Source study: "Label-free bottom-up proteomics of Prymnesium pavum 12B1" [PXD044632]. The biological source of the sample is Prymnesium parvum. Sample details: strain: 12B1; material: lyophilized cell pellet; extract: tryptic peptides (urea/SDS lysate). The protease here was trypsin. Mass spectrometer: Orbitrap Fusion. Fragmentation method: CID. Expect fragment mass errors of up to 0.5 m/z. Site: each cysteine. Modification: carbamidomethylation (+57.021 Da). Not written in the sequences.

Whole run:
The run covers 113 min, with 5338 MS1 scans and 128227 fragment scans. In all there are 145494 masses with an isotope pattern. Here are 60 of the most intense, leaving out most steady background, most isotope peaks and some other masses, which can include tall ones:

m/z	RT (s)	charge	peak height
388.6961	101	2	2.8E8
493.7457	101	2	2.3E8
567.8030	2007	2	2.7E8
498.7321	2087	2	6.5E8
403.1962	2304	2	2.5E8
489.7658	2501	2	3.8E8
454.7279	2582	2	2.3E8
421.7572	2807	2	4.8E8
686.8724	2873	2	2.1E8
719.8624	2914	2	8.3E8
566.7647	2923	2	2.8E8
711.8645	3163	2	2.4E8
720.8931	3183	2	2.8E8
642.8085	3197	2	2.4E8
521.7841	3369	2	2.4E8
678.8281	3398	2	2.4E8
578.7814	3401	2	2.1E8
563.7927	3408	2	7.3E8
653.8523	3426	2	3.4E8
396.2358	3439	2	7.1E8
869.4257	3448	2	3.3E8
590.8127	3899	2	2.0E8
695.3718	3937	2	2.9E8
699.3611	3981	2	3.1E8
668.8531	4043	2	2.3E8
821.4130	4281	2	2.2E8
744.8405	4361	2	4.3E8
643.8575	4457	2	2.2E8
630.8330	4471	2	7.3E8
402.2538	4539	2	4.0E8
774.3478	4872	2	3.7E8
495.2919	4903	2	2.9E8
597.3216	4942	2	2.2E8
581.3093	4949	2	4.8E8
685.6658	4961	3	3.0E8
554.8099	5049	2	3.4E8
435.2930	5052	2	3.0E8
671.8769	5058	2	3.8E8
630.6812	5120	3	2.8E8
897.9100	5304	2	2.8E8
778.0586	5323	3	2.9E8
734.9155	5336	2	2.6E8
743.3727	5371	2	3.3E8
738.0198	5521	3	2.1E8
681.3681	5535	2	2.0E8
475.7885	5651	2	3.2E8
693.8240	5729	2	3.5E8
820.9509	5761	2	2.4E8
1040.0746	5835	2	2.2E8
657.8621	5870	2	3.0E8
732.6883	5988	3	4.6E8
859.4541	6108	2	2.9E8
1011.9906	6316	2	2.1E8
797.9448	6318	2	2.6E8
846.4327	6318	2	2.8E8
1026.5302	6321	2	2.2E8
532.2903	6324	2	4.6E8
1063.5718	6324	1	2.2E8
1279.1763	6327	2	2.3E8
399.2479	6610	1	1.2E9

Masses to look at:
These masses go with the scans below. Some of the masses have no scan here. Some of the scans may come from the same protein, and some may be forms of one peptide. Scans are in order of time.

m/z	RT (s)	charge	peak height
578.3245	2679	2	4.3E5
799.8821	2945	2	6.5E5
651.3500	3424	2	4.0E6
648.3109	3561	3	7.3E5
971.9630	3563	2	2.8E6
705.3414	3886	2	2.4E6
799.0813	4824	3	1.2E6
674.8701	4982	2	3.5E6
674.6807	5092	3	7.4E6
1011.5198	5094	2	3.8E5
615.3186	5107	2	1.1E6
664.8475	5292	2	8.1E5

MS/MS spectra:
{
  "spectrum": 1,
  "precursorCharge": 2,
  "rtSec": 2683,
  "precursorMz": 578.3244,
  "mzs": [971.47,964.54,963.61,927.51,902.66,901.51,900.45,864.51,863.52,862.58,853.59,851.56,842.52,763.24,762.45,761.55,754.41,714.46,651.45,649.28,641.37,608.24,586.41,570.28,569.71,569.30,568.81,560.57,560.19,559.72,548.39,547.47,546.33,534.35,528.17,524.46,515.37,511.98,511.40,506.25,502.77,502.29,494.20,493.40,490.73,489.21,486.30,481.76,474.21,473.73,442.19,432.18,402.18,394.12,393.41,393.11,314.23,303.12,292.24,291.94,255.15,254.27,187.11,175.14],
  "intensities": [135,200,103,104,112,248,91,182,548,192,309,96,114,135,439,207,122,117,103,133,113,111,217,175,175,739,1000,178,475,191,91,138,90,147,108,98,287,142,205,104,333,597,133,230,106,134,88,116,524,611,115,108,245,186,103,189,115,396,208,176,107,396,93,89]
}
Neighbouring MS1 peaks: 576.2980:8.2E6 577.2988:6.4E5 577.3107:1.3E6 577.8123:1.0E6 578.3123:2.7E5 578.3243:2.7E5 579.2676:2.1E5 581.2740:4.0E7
Interpretation: LAEQQALVGAR
Probability correct: 99%
Assigned peaks:
y1: 175.14
y3: 303.12
y4: 402.18
y5: 515.37
y6: 586.41
y7: 714.46
y8: 842.52
y9: 971.47
y9++: 486.30
b3: 314.23
b4: 442.19
b6: 641.37
b7: 754.41
b8: 853.59
b10-H2O: 963.61
b10-NH3: 964.54
parent-H2O++: 569.30

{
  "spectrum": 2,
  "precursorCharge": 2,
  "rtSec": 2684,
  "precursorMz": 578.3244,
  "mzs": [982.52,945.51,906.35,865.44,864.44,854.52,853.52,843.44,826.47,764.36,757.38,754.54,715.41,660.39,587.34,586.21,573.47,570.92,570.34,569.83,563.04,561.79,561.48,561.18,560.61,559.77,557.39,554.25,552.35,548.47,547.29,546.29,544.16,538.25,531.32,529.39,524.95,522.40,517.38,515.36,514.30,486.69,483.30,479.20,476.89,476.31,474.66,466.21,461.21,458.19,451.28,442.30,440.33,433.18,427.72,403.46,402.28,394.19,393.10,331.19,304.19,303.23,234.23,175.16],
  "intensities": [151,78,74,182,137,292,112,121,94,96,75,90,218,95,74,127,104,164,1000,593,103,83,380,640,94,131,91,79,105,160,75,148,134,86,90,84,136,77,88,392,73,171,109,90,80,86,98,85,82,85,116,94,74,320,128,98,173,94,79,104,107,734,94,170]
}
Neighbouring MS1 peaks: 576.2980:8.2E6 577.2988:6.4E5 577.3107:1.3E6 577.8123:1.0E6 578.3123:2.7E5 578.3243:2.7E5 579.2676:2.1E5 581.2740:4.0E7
Same precursor as scan 1 and at about the same time. Shared peaks include that scan's b4, b7, b8, y1, y3, y4 and y5.
Interpretation: LAEQQALVGAR
Probability correct: 98%
Assigned peaks:
y1: 175.16
y3: 303.23
y4: 402.28
y5: 515.36
b4: 442.30
b5: 570.34
b7: 754.54
b8: 853.52
b5-H2O: 552.35

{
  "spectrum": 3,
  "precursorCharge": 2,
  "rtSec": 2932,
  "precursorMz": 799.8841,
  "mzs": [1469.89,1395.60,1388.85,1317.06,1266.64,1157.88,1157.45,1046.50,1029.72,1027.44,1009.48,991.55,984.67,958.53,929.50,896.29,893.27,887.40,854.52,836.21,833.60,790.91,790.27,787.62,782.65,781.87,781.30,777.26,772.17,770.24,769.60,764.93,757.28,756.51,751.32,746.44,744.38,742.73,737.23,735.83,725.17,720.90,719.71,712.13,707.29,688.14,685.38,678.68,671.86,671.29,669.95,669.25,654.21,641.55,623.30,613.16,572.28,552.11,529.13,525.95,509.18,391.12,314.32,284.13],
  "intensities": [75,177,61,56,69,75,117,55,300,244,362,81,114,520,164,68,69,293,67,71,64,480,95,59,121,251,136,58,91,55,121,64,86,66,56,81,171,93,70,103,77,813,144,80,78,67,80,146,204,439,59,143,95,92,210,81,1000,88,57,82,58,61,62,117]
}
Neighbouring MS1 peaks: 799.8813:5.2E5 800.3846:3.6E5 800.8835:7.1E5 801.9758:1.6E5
Interpretation: GTPADGAAADSIPAAEGK
Probability correct: 99%
Assigned peaks:
y6: 572.28
y7: 685.38
y9: 887.40
y10: 958.53
y11: 1029.72
y13: 1157.45
y16++: 720.90
b12: 1027.44
b15: 1266.64
b16: 1395.60
b7-H2O: 552.11
b8-H2O: 623.30
b11-H2O: 896.29
b12-H2O: 1009.48
parent-H2O++: 790.91

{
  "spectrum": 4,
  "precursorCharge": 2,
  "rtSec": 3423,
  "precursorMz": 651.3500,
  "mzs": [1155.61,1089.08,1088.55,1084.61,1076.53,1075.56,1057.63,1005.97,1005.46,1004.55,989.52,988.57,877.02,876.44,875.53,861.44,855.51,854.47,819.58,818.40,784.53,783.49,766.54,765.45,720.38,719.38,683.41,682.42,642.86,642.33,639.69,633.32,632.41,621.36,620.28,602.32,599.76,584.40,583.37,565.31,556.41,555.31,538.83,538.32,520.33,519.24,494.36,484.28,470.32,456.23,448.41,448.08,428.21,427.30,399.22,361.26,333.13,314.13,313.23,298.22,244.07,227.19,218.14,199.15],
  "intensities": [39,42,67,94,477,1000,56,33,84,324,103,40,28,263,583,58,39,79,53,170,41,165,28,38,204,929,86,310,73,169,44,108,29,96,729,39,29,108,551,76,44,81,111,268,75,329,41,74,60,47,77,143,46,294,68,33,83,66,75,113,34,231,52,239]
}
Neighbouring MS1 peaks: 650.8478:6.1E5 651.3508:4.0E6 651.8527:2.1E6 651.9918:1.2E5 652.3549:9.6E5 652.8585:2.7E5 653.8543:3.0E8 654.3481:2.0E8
Interpretation: LIAEGVVTADDAK
Probability correct: 99%
Assigned peaks:
y2: 218.14
y3: 333.13
y4: 448.08
y5: 519.24
y6: 620.28
y7: 719.38
y8: 818.40
y9: 875.53
y10: 1004.55
y11: 1075.56
y11++: 538.32
b2: 227.19
b3: 298.22
b4: 427.30
b5: 484.28
b6: 583.37
b7: 682.42
b8: 783.49
b9: 854.47
b11: 1084.61
b12: 1155.61
y6-H2O: 602.32
y11-H2O: 1057.63
b6-H2O: 565.31
b8-H2O: 765.45
a2: 199.15
a4: 399.22
a5: 456.23
parent-H2O++: 642.33
b4 isotope: 428.21
y5 isotope: 520.33
b6 isotope: 584.40
y6 isotope: 621.36
b7 isotope: 683.41
y7 isotope: 720.38
b8 isotope: 784.53
y8 isotope: 819.58
b9 isotope: 855.51
y9 isotope: 876.44
y10 isotope: 1005.46
y11 isotope: 1076.53

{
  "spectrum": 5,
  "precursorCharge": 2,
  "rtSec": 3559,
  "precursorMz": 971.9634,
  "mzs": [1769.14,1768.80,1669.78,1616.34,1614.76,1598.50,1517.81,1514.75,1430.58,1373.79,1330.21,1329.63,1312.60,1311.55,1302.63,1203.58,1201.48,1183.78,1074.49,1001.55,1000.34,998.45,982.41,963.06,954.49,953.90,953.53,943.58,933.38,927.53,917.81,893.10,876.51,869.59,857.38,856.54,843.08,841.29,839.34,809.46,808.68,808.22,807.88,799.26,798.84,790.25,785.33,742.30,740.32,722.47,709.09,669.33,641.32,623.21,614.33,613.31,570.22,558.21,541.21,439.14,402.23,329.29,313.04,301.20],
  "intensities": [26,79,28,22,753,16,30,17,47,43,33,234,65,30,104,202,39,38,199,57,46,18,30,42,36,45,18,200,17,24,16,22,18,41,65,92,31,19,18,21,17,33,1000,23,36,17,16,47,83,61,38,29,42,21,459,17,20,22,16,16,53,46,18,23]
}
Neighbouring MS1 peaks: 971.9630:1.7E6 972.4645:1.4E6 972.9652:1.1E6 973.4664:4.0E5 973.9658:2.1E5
Interpretation: ASAVPSGAVEMSNQPDQVR
Probability correct: 99%
Assigned peaks:
y3: 402.23
y5: 614.33
y6: 742.30
y7: 856.54
y8: 943.58
y9: 1074.49
y10: 1203.58
y11: 1302.63
y12: 1373.79
y13: 1430.58
y14: 1517.81
y15: 1614.76
y15++: 807.88
y17++: 893.10
b4: 329.29
b8: 641.32
b9: 740.32
b10: 869.59
b11: 1000.34
b13: 1201.48
b14: 1329.63
b17: 1669.78
b18: 1768.80
y18-H2O++: 927.53
b8-H2O: 623.21
b9-H2O: 722.47
b11-H2O: 982.41
b14-H2O: 1311.55
b14-NH3: 1312.60
a4: 301.20
parent-H2O++: 963.06

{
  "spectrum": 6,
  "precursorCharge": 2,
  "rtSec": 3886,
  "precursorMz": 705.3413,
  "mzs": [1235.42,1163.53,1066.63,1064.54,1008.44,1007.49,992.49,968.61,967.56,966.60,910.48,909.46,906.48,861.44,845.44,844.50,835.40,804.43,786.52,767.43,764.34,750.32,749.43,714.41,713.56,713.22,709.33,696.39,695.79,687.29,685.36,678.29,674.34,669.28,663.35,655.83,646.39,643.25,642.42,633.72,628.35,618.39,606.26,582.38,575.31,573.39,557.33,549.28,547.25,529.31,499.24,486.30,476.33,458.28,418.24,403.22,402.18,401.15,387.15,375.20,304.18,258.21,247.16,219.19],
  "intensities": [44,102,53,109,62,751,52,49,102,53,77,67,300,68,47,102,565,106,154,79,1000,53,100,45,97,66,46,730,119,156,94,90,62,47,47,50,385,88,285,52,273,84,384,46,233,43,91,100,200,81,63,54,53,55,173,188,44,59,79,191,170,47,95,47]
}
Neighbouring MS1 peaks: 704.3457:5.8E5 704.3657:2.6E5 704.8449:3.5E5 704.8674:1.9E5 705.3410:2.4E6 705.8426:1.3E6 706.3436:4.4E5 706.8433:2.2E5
Interpretation: VFGVTAAGTGMNER
Probability correct: 99%
Assigned peaks:
y3: 418.24
y4: 549.28
y5: 606.26
y7: 764.34
y8: 835.40
y9: 906.48
y10: 1007.49
y12: 1163.53
y12++: 582.38
y13++: 655.83
b2: 247.16
b4: 403.22
b6: 575.31
b7: 646.39
b9: 804.43
b10: 861.44
b11: 992.49
y3-NH3: 401.15
b5-H2O: 486.30
b6-H2O: 557.33
b7-H2O: 628.35
b8-H2O: 685.36
b9-H2O: 786.52
a2: 219.19
a4: 375.20
a5: 476.33
a6: 547.25
a7: 618.39
y2 or b3: 304.18
parent-H2O++: 696.39
y10 isotope: 1008.44

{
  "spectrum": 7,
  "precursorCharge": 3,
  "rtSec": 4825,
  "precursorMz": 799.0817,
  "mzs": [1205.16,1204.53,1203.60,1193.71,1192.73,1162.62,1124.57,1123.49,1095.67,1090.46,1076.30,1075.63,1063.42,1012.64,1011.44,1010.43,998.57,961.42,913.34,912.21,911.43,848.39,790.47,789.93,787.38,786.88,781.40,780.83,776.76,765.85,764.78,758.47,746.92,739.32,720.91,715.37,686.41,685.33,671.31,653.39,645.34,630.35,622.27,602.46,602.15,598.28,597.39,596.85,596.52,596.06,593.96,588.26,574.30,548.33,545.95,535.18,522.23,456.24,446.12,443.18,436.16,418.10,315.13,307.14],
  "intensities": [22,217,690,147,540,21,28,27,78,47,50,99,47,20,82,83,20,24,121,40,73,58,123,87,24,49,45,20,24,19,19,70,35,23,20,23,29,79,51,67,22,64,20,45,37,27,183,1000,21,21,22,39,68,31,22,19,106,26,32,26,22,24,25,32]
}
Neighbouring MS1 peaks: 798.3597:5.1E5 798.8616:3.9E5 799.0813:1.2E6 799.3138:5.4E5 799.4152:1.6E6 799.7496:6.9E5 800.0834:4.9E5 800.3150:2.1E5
Interpretation: MDAGAKPGQSFIPPPNINAGATLK
Probability correct: 90%
Assigned peaks:
y10: 998.57
y11: 1095.67
y11++: 548.33
y12: 1192.73
y12++: 596.85
y18++: 911.43
b5: 446.12
b6: 574.30
b7: 671.31
b11: 1090.46
b12: 1203.60
b12++: 602.46
y12 isotope: 1193.71
b12 isotope: 1204.53

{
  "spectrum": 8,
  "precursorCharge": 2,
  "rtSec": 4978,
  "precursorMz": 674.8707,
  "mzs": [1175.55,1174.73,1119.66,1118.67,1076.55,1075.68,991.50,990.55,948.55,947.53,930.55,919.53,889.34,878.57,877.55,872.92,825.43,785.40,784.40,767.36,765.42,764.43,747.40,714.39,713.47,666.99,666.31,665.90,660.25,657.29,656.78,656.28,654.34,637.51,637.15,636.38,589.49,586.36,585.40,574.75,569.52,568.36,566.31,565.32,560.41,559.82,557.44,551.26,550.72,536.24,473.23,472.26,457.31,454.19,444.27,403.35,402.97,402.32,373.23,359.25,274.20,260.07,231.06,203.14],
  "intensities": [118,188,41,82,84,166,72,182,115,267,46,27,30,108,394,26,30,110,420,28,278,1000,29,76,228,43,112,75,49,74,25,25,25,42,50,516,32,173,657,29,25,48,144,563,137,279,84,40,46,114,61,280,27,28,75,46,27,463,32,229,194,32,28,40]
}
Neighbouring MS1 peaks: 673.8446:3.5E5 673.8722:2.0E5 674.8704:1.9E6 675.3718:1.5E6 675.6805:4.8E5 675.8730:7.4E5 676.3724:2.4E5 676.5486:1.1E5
Interpretation: VMQLIQAYQVR
Probability correct: 99%
Assigned peaks:
y2: 274.20
y3: 402.32
y4: 565.32
y5: 636.38
y6: 764.43
y7: 877.55
y8: 990.55
y9: 1118.67
y9++: 559.82
b2: 231.06
b3: 359.25
b4: 472.26
b5: 585.40
b6: 713.47
b7: 784.40
b8: 947.53
b9: 1075.68
b10: 1174.73
y6-NH3: 747.40
b4-H2O: 454.19
b5-NH3: 568.36
b7-NH3: 767.36
b8-NH3: 930.55
a2: 203.14
a4: 444.27
a8: 919.53
parent-H2O++: 665.90
b4 isotope: 473.23
y4 isotope: 566.31
b5 isotope: 586.36
b6 isotope: 714.39
y6 isotope: 765.42
b7 isotope: 785.40
y7 isotope: 878.57
b8 isotope: 948.55
y8 isotope: 991.50
b9 isotope: 1076.55
y9 isotope: 1119.66
b10 isotope: 1175.55

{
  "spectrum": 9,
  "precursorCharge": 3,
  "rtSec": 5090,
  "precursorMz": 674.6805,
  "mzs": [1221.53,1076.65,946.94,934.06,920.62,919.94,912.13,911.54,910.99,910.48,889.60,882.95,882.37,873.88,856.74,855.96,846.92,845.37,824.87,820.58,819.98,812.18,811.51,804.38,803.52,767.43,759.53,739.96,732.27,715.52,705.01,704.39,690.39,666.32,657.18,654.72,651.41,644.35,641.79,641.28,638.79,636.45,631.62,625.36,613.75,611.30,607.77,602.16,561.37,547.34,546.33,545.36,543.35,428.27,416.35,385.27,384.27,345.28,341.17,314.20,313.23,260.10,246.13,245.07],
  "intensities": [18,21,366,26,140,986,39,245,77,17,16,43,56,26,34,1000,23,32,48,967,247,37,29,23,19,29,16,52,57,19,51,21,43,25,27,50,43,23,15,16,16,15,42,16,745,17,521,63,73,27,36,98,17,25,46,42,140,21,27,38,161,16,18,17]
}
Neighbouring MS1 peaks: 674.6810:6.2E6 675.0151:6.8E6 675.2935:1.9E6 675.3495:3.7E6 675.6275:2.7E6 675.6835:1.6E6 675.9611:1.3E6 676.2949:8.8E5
Interpretation: AIQAPIFHVNGDDVEAVAR
Probability correct: 99%
Assigned peaks:
y3: 345.28
y4: 416.35
y5: 545.36
y6: 644.35
y15++: 819.98
y17++: 919.94
y17+++: 613.75
b3: 313.23
b4: 384.27
b4 isotope: 385.27

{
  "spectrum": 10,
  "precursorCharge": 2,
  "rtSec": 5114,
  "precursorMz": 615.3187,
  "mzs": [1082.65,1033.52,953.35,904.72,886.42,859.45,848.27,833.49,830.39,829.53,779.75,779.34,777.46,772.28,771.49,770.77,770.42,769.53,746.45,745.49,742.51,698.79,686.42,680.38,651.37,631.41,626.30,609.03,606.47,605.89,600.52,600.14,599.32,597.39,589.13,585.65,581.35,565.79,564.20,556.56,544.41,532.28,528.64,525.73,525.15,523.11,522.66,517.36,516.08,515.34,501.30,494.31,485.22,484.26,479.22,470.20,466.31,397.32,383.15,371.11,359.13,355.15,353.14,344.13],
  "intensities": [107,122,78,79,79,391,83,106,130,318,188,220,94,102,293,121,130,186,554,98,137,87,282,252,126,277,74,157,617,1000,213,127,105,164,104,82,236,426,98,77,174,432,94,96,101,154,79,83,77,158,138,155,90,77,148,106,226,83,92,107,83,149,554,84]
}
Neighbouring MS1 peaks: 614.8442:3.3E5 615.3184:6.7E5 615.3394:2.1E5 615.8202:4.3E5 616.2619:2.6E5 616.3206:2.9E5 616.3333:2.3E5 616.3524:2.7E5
Interpretation: ELQLDVDELR
Probability correct: 99%
Assigned peaks:
y4: 532.28
y5: 631.41
y6: 746.45
y7: 859.45
y8++: 494.31
b3: 371.11
b4: 484.26
b5: 599.32
y9-H2O: 1082.65
b3-H2O: 353.14
b4-H2O: 466.31
b5-H2O: 581.35
b6-H2O: 680.38
parent-H2O++: 605.89

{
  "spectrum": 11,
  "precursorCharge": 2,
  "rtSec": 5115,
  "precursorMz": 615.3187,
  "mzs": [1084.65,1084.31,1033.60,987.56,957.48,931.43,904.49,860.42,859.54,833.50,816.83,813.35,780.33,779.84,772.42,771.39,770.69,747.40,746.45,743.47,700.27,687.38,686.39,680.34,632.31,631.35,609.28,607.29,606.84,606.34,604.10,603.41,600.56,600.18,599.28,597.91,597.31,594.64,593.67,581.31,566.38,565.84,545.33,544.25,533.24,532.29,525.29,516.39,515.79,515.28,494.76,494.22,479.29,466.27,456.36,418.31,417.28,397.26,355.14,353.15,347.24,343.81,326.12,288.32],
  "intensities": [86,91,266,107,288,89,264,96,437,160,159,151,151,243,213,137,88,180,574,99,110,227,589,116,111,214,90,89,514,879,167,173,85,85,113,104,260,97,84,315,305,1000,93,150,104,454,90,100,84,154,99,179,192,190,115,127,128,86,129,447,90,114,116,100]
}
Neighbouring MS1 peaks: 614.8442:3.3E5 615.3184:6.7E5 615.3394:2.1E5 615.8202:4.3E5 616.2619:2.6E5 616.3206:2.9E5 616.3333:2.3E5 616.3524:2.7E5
The same precursor as scan 10 and at about the same time. Shared peaks include scan 10's b5, y4, y5, y6 and y7.
Interpretation: ELQLDVDELR
Probability correct: 99%
Assigned peaks:
y2: 288.32
y3: 417.28
y4: 532.29
y5: 631.35
y6: 746.45
y7: 859.54
y8: 987.56
b5: 599.28
b7: 813.35
y4-NH3: 515.28
b3-H2O: 353.15
b4-H2O: 466.27
b5-H2O: 581.31
b6-H2O: 680.34
a4: 456.36
parent-H2O++: 606.34
y4 isotope: 533.24
y5 isotope: 632.31
y6 isotope: 747.40
y7 isotope: 860.42

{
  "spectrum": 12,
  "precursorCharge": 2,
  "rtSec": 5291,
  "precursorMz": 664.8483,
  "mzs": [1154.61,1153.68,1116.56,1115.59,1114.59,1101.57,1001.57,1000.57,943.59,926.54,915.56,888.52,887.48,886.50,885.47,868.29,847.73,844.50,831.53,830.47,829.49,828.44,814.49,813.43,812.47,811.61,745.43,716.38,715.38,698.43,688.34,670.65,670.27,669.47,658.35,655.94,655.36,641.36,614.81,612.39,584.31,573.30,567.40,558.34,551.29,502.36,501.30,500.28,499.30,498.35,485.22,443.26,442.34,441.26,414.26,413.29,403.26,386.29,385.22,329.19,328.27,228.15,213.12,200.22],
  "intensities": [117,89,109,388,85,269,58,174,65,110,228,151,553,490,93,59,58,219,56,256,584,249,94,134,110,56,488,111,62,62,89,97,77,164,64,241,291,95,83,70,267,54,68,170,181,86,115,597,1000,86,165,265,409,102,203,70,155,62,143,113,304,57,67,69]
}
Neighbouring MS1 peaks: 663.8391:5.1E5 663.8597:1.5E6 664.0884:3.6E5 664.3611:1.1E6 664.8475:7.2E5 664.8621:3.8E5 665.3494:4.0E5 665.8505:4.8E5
Interpretation: NIWAVGDAVEVR
Probability correct: 99%
Assigned peaks:
y3: 403.26
y4: 502.36
y5: 573.30
y6: 688.34
y7: 745.43
y8: 844.50
y9: 915.56
y10: 1101.57
y10++: 551.29
b2: 228.15
b3: 414.26
b4: 485.22
b5: 584.31
b6: 641.36
b9: 926.54
b11: 1154.61
y3-H2O: 385.22
b5-NH3: 567.40
a2: 200.22
parent-H2O++: 655.94

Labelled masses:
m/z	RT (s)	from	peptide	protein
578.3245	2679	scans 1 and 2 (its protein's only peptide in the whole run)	LAEQQALVGAR	Uncharacterized protein (A0AB34JV76) (rests on one peptide)
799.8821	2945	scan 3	GTPADGAAADSIPAAEGK	JmjC domain-containing protein (A0AB34IXC6)
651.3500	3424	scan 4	LIAEGVVTADDAK	2-oxoglutarate dehydrogenase, mitochondrial (A0AB34J521)
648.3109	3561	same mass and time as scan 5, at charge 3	ASAVPSGAVEMSNQPDQVR	2-oxoglutarate dehydrogenase, mitochondrial (A0AB34J521)
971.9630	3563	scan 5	ASAVPSGAVEMSNQPDQVR	2-oxoglutarate dehydrogenase, mitochondrial (A0AB34J521)
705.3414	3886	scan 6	VFGVTAAGTGMNER	Rhodanese domain-containing protein (A0AB34JYW7)
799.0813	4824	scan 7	MDAGAKPGQSFIPPPNINAGATLK	2-oxoglutarate dehydrogenase, mitochondrial (A0AB34J521)
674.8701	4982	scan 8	VMQLIQAYQVR	2-oxoglutarate dehydrogenase, mitochondrial (A0AB34J521)
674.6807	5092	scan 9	AIQAPIFHVNGDDVEAVAR	2-oxoglutarate dehydrogenase, mitochondrial (A0AB34J521)
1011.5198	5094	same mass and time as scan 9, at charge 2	AIQAPIFHVNGDDVEAVAR	2-oxoglutarate dehydrogenase, mitochondrial (A0AB34J521)
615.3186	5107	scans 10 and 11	ELQLDVDELR	JmjC domain-containing protein (A0AB34IXC6)
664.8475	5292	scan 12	NIWAVGDAVEVR	Rhodanese domain-containing protein (A0AB34JYW7)

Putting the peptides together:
- Scans 3, 10 and 11: 2 peptides of JmjC domain-containing protein (AB1Y20_004738, A0AB34IXC6). These scans cover residues 140-149 and 184-201 of its 594 residues.
- Scans 4, 5, 7, 8 and 9: 5 peptides of 2-oxoglutarate dehydrogenase, mitochondrial (AB1Y20_005154, A0AB34J521). These scans cover residues 79-132, 574-592 and 651-663 of its 1116 residues.
- Scans 6 and 12: 2 peptides of Rhodanese domain-containing protein (AB1Y20_014924, A0AB34JYW7). These scans cover residues 290-301 and 346-359 of its 570 residues.